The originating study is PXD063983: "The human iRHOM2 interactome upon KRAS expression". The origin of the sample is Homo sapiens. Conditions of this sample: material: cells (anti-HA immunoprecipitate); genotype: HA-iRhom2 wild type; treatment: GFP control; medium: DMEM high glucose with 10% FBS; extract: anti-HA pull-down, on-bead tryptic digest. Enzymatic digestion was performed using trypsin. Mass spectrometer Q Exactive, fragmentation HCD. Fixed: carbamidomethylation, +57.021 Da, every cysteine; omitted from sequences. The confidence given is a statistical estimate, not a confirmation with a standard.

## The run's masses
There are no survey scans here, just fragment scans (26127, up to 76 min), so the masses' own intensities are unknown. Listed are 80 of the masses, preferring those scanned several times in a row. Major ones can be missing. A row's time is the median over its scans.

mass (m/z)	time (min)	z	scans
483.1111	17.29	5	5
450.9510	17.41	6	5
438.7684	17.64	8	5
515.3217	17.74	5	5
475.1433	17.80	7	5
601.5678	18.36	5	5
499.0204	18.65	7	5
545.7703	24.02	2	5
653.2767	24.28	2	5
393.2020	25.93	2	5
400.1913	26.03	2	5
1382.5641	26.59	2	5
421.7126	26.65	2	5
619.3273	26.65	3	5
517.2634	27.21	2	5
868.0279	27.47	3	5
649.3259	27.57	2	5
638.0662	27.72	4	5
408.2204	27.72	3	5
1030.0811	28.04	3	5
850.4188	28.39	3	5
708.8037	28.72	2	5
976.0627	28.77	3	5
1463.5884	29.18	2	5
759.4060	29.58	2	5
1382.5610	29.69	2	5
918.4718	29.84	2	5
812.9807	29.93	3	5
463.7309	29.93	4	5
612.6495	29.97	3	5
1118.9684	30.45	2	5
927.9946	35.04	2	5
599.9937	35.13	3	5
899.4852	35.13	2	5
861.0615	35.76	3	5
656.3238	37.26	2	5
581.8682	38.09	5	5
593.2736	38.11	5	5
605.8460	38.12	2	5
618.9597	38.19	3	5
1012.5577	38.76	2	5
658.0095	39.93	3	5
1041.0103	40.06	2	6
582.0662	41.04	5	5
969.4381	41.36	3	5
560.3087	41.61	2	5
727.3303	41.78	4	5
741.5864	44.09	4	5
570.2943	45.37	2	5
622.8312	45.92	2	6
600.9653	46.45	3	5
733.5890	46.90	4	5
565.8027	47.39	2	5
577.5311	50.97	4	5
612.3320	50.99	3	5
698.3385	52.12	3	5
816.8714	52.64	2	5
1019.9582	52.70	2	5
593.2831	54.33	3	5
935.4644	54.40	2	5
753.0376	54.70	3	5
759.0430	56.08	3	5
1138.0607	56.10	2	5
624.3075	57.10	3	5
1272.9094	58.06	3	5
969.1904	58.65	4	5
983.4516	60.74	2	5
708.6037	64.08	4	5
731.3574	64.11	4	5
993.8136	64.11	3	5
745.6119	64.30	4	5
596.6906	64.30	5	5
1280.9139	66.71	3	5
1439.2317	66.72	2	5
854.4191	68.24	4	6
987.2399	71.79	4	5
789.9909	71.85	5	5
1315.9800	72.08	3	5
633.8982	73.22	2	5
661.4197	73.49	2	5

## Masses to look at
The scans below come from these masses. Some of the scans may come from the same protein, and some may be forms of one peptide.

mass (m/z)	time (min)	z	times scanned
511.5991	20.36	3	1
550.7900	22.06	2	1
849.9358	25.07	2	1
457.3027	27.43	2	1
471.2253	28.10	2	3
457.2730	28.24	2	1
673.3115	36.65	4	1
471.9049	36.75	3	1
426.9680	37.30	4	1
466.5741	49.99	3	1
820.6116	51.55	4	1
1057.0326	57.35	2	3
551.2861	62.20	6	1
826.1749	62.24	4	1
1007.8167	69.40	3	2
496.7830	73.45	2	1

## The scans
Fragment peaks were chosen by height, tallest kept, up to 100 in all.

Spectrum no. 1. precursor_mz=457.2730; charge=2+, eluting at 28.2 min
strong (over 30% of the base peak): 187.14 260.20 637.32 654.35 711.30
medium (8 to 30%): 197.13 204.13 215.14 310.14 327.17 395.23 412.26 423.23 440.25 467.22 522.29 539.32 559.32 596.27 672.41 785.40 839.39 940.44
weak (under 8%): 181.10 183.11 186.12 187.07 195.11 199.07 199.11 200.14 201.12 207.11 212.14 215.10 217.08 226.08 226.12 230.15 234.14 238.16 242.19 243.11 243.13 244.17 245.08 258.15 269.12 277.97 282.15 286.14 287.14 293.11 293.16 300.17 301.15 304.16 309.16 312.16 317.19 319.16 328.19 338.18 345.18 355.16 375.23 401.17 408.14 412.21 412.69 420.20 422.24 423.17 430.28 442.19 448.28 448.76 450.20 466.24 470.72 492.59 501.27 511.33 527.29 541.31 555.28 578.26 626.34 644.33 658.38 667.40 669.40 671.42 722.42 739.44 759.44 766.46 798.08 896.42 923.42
Peptide matches:
#1 [+26.0157]-KGDIVDIK: likely
Source protein: Large ribosomal subunit protein eL21 (RPL21, P46778), if the peptide is right
Marked peaks:
- 637.32: b6-NH3
- 260.20: y2
- 654.35: b6
- 327.17: b3
- 423.23: b4-NH3
- 310.14: b3-NH3
- 440.25: b4
- 412.26: a4
- 539.32: b5
- 522.29: b5-NH3
- 242.19: y2-H2O
- 212.14: b2
- 195.11: b2-NH3
- 511.33: a5
- 375.23: y3
- 448.76: parent-NH3++
- 309.16: b3-H2O
- 422.24: b4-H2O
- 328.19: internal DIV
- 319.16: b6-NH3++

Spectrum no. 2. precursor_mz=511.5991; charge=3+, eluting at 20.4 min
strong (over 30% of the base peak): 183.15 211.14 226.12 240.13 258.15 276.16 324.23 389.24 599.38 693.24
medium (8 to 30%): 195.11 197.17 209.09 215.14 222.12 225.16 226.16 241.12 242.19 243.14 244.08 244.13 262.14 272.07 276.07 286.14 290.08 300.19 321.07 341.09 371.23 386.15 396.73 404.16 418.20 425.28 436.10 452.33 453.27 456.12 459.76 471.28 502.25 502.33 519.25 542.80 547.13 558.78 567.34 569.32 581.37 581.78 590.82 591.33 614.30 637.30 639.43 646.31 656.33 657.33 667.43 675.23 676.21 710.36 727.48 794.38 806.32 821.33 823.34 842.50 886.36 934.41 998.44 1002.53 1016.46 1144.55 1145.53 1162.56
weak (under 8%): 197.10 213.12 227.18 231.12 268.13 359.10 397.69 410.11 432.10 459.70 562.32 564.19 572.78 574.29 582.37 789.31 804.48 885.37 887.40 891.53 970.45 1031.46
Peptide matches:
#1 LKECCDKPLLEK: near certain
Source protein: Albumin (ALB, P02769, Bos taurus), a common contaminant
Marked peaks:
- 599.38: y5
- 258.15: y2-H2O
- 389.24: y3
- 276.16: y2
- 324.23: internal PLL
- 502.33: y4
- 453.27: internal PLLE
- 1002.53: y8
- 436.10: internal CCD
- 727.48: y6
- 581.37: y5-H2O
- 806.32: b6
- 581.78: y9++
- 710.36: y11++
- 242.19: b2
- 637.30: y10-H2O++
- 934.41: b7
- 842.50: y7
- 371.23: b3
- 646.31: y10++
- 452.33: internal KPLL
- 404.16: internal CDK
- 300.19: y5++
- 1145.53: y9-NH3
- 1162.56: y9
- 1144.55: b9
- 225.16: b2-NH3
- 572.78: b9++
- 1031.46: b8
- 564.19: internal CCDK

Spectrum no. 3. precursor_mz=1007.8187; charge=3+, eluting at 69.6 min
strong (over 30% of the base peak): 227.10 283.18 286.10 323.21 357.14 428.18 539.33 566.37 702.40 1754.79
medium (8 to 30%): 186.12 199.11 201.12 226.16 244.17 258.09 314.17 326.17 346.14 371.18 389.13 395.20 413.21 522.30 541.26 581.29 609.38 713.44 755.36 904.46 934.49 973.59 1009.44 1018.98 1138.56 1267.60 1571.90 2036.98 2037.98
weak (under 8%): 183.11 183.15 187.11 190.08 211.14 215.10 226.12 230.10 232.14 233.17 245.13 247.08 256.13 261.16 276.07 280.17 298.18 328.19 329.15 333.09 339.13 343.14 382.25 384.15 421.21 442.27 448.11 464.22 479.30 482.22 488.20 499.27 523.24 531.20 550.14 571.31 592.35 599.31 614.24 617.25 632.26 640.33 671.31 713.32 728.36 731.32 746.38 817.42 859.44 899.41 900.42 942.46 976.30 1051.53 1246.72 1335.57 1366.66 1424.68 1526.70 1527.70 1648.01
Peptide matches:
#1 [+26.0157]-SGDAAIVDMVPGKPMCVESFSDYPPLGR: very likely
Source protein: Elongation factor 1-alpha 1 (EEF1A1, P68104) (or a close relative)
Marked peaks:
- 428.18: b5
- 357.14: b4
- 286.10: b3
- 702.40: y6
- 1754.79: y15
- 539.33: y5
- 283.18: internal PGK
- 541.26: b6
- 226.16: internal KP
- 186.12: internal GK
- 1138.56: y10
- 346.14: internal VDM
- 755.36: b8
- 389.13: internal PMC
- 1267.60: y11
- 904.46: y8
- 522.30: y5-NH3
- 1018.98: y18++
- 329.15: a4
- 442.27: y4
- 640.33: b7
- 328.19: internal IVD
- 1527.70: y13 isotope
- 339.13: b4-H2O
- 1526.70: y13
- 1366.66: y12
- 382.25: internal VPGK
- 183.15: internal PL-CO
- 187.11: internal VD-CO
- 488.20: internal PMCV
- 247.08: internal DM
- 215.10: internal VD
- 232.14: y2
- 211.14: internal PL
- 817.42: y7
- 617.25: internal PMCVE

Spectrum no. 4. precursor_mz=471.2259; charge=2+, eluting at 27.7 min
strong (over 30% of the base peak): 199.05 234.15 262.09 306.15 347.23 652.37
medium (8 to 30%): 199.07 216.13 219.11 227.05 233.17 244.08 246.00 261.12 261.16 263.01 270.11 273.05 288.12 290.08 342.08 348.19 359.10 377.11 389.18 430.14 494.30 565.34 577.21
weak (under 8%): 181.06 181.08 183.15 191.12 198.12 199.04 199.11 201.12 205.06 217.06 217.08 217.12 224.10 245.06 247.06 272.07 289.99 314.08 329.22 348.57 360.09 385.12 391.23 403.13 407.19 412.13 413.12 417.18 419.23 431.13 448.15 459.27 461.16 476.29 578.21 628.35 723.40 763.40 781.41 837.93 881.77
Peptide matches:
#1 CESAFLSK: near certain
Source protein: Large ribosomal subunit protein eL24 (RPL24, P83731)
Marked peaks:
- 234.15: y2
- 262.09: a2
- 306.15: internal SAF
- 652.37: y6
- 347.23: y3
- 494.30: y4
- 216.13: y2-H2O
- 430.14: b4-H2O
- 290.08: b2
- 199.07: internal ES-H2O
- 359.10: b3-H2O
- 565.34: y5
- 377.11: b3
- 270.11: internal ESA-H2O
- 288.12: internal ESA
- 219.11: internal AF
- 577.21: b5-H2O
- 261.16: internal FL
- 348.19: internal FLS
- 233.17: internal FL-CO
- 201.12: internal LS
- 272.07: b2-H2O
- 781.41: y7
- 217.12: y2-NH3
- 448.15: b4
- 191.12: internal AF-CO
- 763.40: y7-H2O
- 419.23: internal SAFL
- 329.22: y3-H2O
- 476.29: y4-H2O
- 217.08: internal ES

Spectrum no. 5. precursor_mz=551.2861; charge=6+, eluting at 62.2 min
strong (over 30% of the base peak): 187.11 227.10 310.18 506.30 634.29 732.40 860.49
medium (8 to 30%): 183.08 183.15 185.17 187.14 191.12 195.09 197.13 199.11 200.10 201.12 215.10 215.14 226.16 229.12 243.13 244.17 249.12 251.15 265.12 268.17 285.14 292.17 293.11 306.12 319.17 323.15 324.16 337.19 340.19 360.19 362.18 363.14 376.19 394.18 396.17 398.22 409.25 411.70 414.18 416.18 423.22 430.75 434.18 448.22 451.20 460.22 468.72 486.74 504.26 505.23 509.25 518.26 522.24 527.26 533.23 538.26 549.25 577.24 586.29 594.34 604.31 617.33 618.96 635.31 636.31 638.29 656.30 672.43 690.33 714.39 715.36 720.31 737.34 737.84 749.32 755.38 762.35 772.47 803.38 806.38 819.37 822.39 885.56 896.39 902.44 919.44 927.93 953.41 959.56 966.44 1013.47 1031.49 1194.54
Peptide matches:
#1 AQGHGAKGDNVYEFHLEFLDLVKPEPVYK isolated at M+2: near certain
Source protein: Very-long-chain (3R)-3-hydroxyacyl-CoA dehydratase 3 (HACD3, Q9P035)
Marked peaks:
- 506.30: y4
- 732.40: y6
- 310.18: y2
- 860.49: y7
- 451.20: b5
- 423.22: internal PEPV
- 527.26: internal EFHL
- 690.33: b8-NH3
- 522.24: b6
- 324.16: internal PEP
- 360.19: internal PVY
- 577.24: internal YEFH
- 183.08: b2-NH3
- 414.18: internal EFH
- 376.19: internal FLD
- 430.75: y7++
- 468.72: b10++
- 411.70: b9++
- 586.29: internal PEPVY
- 292.17: y2-H2O
- 959.56: y8
- 396.17: internal EFH-H2O
- 200.10: b2
- 822.39: b9
- 518.26: b11++
- 737.84: b14++
- 394.18: b4
- 323.15: internal QGH
- 594.34: y10++
- 509.25: b11-H2O++
- 505.23: internal EFLD
- 714.39: y6-H2O
- 715.36: y6-NH3
- 617.33: y5-H2O
- 409.25: y3
- 398.22: internal FHL
- 806.38: b15++
- 434.18: b5-NH3

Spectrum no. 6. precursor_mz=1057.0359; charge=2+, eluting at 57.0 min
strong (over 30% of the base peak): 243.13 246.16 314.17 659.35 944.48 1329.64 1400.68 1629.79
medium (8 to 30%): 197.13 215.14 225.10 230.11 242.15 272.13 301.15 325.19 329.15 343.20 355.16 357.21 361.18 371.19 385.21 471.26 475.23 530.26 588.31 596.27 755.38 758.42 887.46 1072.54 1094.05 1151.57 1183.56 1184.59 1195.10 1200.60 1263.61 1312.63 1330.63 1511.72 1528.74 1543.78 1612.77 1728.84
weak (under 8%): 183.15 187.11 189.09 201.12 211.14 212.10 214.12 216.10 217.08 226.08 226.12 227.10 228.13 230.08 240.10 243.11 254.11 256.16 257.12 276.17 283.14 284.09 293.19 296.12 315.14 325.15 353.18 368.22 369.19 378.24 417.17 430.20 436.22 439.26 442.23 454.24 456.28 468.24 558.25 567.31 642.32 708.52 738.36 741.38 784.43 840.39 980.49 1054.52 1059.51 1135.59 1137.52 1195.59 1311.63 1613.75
Peptide matches:
#1 LEAAVTQAEQQGEVALNDAR: near certain
Marked peaks:
- 246.16: y2
- 314.17: b3
- 944.48: y9
- 1629.79: y15
- 1400.68: y13
- 1329.64: y12
- 243.13: b2
- 659.35: y6
- 1072.54: y10
- 1200.60: y11
- 385.21: b4
- 758.42: y7
- 1528.74: y14
- 215.14: a2
- 1183.56: y11-NH3
- 230.11: internal TQ
- 1511.72: y14-NH3
- 272.13: internal EAA
- 588.31: y5
- 475.23: y4
- 242.15: internal AAV
- 329.15: internal QAE
- 361.18: y3
- 1312.63: y12-NH3
- 371.19: internal EAAV
- 1612.77: y15-NH3
- 1728.84: y16
- 343.20: internal AAVT
- 1151.57: b11-H2O
- 357.21: a4
- 301.15: internal TQA
- 887.46: y8
- 1311.63: y12-H2O
- 201.12: internal VT
- 567.31: b6-H2O
- 741.38: y7-NH3
- 1054.52: y10-H2O
- 430.20: internal TQAE
- 784.43: b8
- 642.32: y6-NH3
- 283.14: internal TQA-H2O
- 212.10: internal TQ-H2O
- 228.13: internal LN
- 230.08: internal ND
- 254.11: internal EAA-H2O

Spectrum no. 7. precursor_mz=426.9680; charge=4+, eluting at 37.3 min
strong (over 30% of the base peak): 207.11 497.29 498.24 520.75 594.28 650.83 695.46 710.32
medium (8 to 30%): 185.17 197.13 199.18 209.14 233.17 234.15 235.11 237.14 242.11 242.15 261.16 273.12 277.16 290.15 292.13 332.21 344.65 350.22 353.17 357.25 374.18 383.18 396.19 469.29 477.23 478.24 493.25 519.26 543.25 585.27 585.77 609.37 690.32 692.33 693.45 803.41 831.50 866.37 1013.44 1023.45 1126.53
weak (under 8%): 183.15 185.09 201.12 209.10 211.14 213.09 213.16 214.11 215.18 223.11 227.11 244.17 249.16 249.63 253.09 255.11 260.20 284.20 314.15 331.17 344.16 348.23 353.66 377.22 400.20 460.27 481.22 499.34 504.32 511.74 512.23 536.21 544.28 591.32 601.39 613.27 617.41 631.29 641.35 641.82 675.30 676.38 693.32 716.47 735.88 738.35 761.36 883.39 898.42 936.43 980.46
Peptide matches:
#1 YAGLLFSSRPDAHDR: near certain
Source protein: DNA polymerase delta catalytic subunit (POLD1, P28340)
Marked peaks:
- 594.28: y10++
- 520.75: y9++
- 207.11: a2
- 498.24: y4
- 710.32: y6
- 650.83: y11++
- 235.11: b2
- 585.77: y10-NH3++
- 242.15: internal AGL
- 292.13: b3
- 585.27: y10-H2O++
- 477.23: y8++
- 273.12: y2-NH3
- 478.24: internal FSSR
- 290.15: y2
- 214.11: y3++
- 249.63: y4++
- 641.82: y11-H2O++
- 735.88: y13++
- 331.17: internal SSR
- 936.43: y8-NH3
- 613.27: y5
- 512.23: y9-NH3++
- 481.22: y4-NH3
- 284.20: internal GLL
- 536.21: internal PDAHD
- 511.74: y9-H2O++

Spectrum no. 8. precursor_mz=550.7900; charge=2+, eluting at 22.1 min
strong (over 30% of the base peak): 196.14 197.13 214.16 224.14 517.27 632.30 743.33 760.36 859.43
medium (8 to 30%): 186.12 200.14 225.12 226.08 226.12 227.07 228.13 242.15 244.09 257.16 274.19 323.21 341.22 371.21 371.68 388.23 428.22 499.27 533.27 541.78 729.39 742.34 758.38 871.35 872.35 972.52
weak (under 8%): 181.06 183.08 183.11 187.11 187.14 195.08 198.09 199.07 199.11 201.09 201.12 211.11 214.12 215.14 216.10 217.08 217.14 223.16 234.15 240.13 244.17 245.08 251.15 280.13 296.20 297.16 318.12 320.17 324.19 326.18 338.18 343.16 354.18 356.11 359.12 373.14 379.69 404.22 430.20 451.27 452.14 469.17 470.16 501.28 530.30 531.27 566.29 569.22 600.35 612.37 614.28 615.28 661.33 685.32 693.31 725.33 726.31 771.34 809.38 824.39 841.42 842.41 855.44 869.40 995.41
Peptide matches:
#1 QLVQDENVR: near certain
Source protein: Phosphatidylglycerophosphatase and protein-tyrosine phosphatase 1 (PTPMT1, Q8WUK0)
Marked peaks:
- 859.43: y7
- 760.36: y6
- 517.27: y4
- 632.30: y5
- 214.16: a2
- 743.33: y6-NH3
- 224.14: b2-H2O
- 388.23: y3
- 200.14: internal VQ-CO
- 242.15: b2
- 742.34: y6-H2O
- 244.09: internal QD
- 541.78: parent-H2O++
- 371.68: y6-H2O++
- 228.13: internal VQ
- 341.22: b3
- 225.12: b2-NH3
- 186.12: internal NV-CO
- 371.21: y3-NH3
- 323.21: b3-H2O
- 972.52: y8
- 227.07: internal DE-H2O
- 274.19: y2
- 257.16: y2-NH3
- 499.27: y4-H2O
- 615.28: y5-NH3
- 359.12: internal DEN
- 324.19: b3-NH3
- 343.16: internal VQD
- 842.41: y7-NH3
- 809.38: b7-H2O
- 214.12: internal NV
- 217.08: internal DE-CO
- 373.14: internal QDE
- 216.10: internal QD-CO
- 245.08: internal DE
- 566.29: b5-H2O
- 451.27: b4-H2O
- 841.42: y7-H2O

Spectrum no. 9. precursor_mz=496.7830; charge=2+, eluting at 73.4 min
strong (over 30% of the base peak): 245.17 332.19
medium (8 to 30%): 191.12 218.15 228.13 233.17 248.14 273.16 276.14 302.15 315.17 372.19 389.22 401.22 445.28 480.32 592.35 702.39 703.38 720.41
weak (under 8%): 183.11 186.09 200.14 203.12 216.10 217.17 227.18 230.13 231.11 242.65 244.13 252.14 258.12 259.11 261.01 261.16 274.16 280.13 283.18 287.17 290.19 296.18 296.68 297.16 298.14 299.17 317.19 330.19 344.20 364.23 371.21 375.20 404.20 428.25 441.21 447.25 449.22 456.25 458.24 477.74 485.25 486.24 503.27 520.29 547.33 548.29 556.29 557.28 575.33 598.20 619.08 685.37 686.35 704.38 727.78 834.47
Peptide matches:
#1 [+26.0157]-VFQFLNAK: very likely
Source protein: Large ribosomal subunit protein eL24 (RPL24, P83731)
Marked peaks:
- 245.17: a2
- 332.19: y3
- 273.16: b2
- 401.22: b3
- 703.38: y6-NH3
- 218.15: y2
- 592.35: y5
- 445.28: y4
- 315.17: y3-NH3
- 276.14: internal FQ
- 228.13: internal LN
- 720.41: y6
- 248.14: internal FQ-CO
- 233.17: internal FL-CO
- 389.22: internal QFL
- 375.20: internal FLN
- 261.16: internal FL
- 428.25: y4-NH3
- 186.09: internal NA
- 200.14: y2-H2O
- 548.29: b4
- 299.17: internal LNA
- 503.27: internal QFLN
- 520.29: a4

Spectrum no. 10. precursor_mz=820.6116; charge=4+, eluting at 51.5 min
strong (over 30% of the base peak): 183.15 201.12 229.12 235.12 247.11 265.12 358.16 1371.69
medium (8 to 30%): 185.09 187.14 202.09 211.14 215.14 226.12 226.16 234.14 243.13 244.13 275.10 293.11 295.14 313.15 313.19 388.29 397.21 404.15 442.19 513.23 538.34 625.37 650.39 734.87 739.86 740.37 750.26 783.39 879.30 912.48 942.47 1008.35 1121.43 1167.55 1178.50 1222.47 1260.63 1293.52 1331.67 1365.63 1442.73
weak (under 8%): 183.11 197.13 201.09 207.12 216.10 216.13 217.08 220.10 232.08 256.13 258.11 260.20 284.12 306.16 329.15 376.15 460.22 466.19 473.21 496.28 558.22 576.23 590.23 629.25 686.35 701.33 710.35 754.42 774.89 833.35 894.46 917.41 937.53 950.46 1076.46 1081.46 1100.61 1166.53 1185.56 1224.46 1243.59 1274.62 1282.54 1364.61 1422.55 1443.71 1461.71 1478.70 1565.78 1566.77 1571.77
Peptide matches:
#1 EYEATLEECCAKDDPHACYSTVFDKLK: very likely
Source protein: Albumin (ALB, P02769, Bos taurus), a common contaminant
Marked peaks:
- 265.12: a2
- 783.39: y13++
- 313.19: y8+++
- 1331.67: y11
- 275.10: b2-H2O
- 1260.63: y10
- 404.15: b3-H2O
- 734.87: y12++
- 293.11: b2
- 650.39: y5
- 388.29: y3
- 576.23: b5-H2O
- 260.20: y2
- 937.53: y8
- 1565.78: y13
- 1100.61: y9
- 774.89: y13-NH3++

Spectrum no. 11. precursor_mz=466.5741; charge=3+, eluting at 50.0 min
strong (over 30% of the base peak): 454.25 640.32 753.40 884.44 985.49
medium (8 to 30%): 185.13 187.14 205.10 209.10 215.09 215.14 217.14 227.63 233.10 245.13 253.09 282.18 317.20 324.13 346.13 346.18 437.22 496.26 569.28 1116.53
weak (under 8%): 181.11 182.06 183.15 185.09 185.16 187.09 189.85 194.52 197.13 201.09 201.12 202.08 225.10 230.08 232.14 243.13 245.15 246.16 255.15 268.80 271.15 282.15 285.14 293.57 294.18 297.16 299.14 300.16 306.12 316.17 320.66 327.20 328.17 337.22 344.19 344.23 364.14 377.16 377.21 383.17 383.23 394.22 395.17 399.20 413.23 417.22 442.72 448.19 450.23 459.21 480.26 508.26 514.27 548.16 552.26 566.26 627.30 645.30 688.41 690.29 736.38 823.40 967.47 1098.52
Peptide matches:
#1 PAIMTMLADHAAR: near certain
Source protein: Exportin-1 (XPO1, O14980)
Marked peaks:
- 454.25: y4
- 640.32: y6
- 753.40: y7
- 985.49: y9
- 884.44: y8
- 569.28: y5
- 217.14: internal IM-CO
- 233.10: internal MT
- 205.10: internal MT-CO
- 317.20: y3
- 1116.53: y10
- 282.18: b3
- 215.09: internal MT-H2O
- 324.13: internal ADH
- 185.13: internal AI
- 245.13: internal IM
- 437.22: y4-NH3
- 209.10: internal HA
- 346.18: internal IMT
- 346.13: internal MTM-H2O
- 227.63: y4++
- 496.26: b5-H2O
- 253.09: internal DH
- 395.17: internal ADHA
- 246.16: y2
- 320.66: y6++
- 328.17: internal IMT-H2O
- 364.14: internal MTM
- 285.14: y5++
- 442.72: y8++
- 552.26: y5-NH3
- 377.21: y7++
- 514.27: b5
- 1098.52: y10-H2O
- 181.11: internal HA-CO
- 413.23: b4
- 300.16: y3-NH3
- 627.30: b6-H2O
- 736.38: y7-NH3
- 967.47: y9-H2O
- 417.22: internal AIMT
- 316.17: internal AIM
- 225.10: internal DH-CO

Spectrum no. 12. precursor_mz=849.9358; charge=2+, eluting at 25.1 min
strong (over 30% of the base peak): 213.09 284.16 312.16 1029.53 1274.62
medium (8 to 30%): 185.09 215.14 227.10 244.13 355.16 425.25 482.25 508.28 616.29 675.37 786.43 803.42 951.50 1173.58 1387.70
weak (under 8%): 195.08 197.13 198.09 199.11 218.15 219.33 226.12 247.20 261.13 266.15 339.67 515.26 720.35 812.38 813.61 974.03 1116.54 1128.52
Peptide matches:
#1 [+26.0157]-EGVLTGSPEQKEEAAK: very likely
Source protein: Stalled ribosome sensor GCN1 (GCN1, Q92616)
Marked peaks:
- 213.09: b2
- 312.16: b3
- 284.16: a3
- 1029.53: y9
- 1274.62: y12
- 1173.58: y11
- 185.09: a2
- 355.16: internal PEQ
- 803.42: y7
- 675.37: y6
- 1387.70: y13
- 508.28: b5-H2O
- 215.14: internal LT
- 425.25: b4
- 227.10: internal PE
- 1116.54: y10
- 218.15: y2
- 515.26: y9++
- 199.11: internal PE-CO
- 197.13: internal LT-H2O
- 195.08: b2-H2O

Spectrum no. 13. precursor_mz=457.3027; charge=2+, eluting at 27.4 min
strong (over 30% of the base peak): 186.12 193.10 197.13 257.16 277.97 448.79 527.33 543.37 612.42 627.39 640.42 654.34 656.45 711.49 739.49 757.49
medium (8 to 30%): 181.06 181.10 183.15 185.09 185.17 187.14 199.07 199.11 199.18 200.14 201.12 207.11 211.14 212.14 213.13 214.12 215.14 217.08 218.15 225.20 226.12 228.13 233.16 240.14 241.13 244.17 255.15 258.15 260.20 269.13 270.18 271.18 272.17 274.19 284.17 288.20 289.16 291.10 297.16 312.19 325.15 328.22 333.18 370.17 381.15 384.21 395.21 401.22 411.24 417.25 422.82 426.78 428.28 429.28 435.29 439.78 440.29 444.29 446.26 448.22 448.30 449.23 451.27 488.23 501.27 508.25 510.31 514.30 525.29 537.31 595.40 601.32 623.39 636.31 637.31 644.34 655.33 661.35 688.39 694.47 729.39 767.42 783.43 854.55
Peptide matches:
#1 RTLVGLVR: near certain
Source protein: Exportin-7 (XPO7, Q9UIA9)
Marked peaks:
- 640.42: b6
- 448.79: parent-NH3++
- 612.42: a6
- 527.33: b5
- 757.49: y7
- 711.49: a7
- 656.45: y6
- 739.49: b7
- 543.37: y5
- 257.16: y2-NH3
- 510.31: b5-NH3
- 623.39: b6-NH3
- 444.29: y4
- 448.30: parent-H2O++
- 241.13: b2-NH3
- 274.19: y2
- 270.18: internal LVG

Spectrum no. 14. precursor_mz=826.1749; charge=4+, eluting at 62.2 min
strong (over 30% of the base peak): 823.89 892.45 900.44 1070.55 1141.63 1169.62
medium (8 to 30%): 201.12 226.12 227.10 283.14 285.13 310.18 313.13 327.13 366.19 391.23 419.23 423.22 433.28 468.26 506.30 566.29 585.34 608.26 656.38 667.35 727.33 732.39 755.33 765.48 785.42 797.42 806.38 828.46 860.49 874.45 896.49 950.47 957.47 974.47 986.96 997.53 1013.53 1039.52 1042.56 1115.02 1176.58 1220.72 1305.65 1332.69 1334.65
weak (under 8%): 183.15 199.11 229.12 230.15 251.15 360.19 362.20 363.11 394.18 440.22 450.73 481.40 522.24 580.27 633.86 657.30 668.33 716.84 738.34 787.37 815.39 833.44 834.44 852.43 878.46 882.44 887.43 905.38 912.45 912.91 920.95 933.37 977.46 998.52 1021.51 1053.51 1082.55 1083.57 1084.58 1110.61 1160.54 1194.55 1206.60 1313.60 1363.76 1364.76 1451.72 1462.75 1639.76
Peptide matches:
#1 AQGHGAKGDNVYEFHLEFLDLVKPEPVYK isolated at M+1: very likely
Source protein: Very-long-chain (3R)-3-hydroxyacyl-CoA dehydratase 3 (HACD3, Q9P035)
Marked peaks:
- 732.39: y6
- 506.30: y4
- 310.18: y2
- 585.34: y10-H2O++
- 860.49: y7
- 1115.02: b20++
- 806.38: b15++
- 366.19: a4
- 391.23: y3-H2O
- 522.24: b6
- 394.18: b4

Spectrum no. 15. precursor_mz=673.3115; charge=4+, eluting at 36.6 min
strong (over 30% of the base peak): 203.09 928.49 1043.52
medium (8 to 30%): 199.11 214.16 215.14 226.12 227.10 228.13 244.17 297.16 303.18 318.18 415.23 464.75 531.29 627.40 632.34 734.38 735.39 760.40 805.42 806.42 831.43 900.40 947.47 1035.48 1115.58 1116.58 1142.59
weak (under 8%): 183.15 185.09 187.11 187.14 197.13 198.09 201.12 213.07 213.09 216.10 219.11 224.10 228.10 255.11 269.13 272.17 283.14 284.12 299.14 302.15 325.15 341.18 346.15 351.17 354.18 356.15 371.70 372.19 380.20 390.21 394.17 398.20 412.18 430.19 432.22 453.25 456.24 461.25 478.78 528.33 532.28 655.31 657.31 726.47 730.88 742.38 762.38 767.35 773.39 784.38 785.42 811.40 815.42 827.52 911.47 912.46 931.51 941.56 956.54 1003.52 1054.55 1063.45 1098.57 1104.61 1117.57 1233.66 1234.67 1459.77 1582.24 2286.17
Peptide matches:
#1 SCTTESCDFVRAMVDPAQTVEQR isolated at M+3: very likely
Source protein: Carnitine O-palmitoyltransferase 1, liver isoform (CPT1A, P50416)
Marked peaks:
- 928.49: y8
- 1043.52: y9
- 831.43: y7
- 464.75: y8++
- 632.34: y5
- 760.40: y6
- 303.18: y2
- 531.29: y4
- 297.16: internal PAQ
- 1142.59: y10
- 456.24: y8-NH3++
- 912.46: y8-NH3 isotope
- 284.12: internal DPA
- 398.20: internal PAQT
- 742.38: y6-H2O
- 432.22: y3
- 372.19: y6-NH3++
- 346.15: internal MVD
- 371.70: y6-H2O++
- 911.47: y8-NH3
- 412.18: internal DPAQ

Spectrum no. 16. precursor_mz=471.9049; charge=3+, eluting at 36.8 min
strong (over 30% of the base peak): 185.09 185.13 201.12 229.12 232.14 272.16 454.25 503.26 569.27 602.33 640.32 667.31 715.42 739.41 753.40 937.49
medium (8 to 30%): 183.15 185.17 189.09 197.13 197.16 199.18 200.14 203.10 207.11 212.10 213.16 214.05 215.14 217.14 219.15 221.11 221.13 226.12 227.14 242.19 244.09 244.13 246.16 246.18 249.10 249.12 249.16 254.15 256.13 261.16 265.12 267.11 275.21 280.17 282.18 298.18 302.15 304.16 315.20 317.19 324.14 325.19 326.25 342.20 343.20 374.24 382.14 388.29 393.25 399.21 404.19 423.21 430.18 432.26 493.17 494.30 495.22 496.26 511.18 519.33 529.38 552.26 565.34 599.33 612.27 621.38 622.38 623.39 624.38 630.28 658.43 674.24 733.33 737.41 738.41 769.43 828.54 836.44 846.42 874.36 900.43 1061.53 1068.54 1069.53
Against scan 11, this peptide measures about 15.99 Da heavier. Shared peaks include scan 11's b3, y2, y3, y4, y5, y6 and y7. Moved by the same mass: scan 11's y8 to 900.43.
Peptide matches:
#1 PAIMTM[+15.9949]LADHAAR: near certain
Source protein: Exportin-1 (XPO1, O14980)
Marked peaks:
- 454.25: y4
- 640.32: y6
- 753.40: y7
- 937.49: y9-CH4SO
- 569.27: y5
- 836.44: y8-CH4SO
- 317.19: y3
- 282.18: b3
- 496.26: b5-H2O
- 900.43: y8
- 552.26: y5-NH3
- 246.16: y2

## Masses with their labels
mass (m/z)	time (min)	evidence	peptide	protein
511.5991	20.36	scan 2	LKECCDKPLLEK	ALB of Bos taurus, a contaminant
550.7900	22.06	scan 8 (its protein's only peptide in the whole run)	QLVQDENVR	PTPMT1 (rests on one peptide)
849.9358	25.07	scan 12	[+26.0157]-EGVLTGSPEQKEEAAK	GCN1
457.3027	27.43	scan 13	RTLVGLVR	XPO7
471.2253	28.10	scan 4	CESAFLSK	RPL24
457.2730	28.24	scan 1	[+26.0157]-KGDIVDIK (uncertain)	RPL21, if the peptide is right
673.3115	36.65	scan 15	SCTTESCDFVRAMVDPAQTVEQR isolated at M+3	CPT1A
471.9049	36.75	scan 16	PAIMTM[+15.9949]LADHAAR	XPO1
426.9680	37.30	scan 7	YAGLLFSSRPDAHDR	POLD1
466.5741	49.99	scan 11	PAIMTMLADHAAR	XPO1
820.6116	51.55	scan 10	EYEATLEECCAKDDPHACYSTVFDKLK	ALB of Bos taurus, a contaminant
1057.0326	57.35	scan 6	LEAAVTQAEQQGEVALNDAR	-
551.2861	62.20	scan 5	AQGHGAKGDNVYEFHLEFLDLVKPEPVYK isolated at M+2	HACD3
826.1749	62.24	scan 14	AQGHGAKGDNVYEFHLEFLDLVKPEPVYK isolated at M+1	HACD3
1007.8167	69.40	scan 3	[+26.0157]-SGDAAIVDMVPGKPMCVESFSDYPPLGR	EEF1A1 (or a close relative)
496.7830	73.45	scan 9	[+26.0157]-VFQFLNAK	RPL24

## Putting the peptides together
- Scans 2 and 10: 2 peptides of Albumin (ALB, P02769, Bos taurus), a common contaminant. These scans cover residues 298-309 and 375-401 of its 607 residues.
- Scans 4 and 9: 2 peptides of Large ribosomal subunit protein eL24 (RPL24, P83731). These scans cover residues 28-43 of its 157 residues.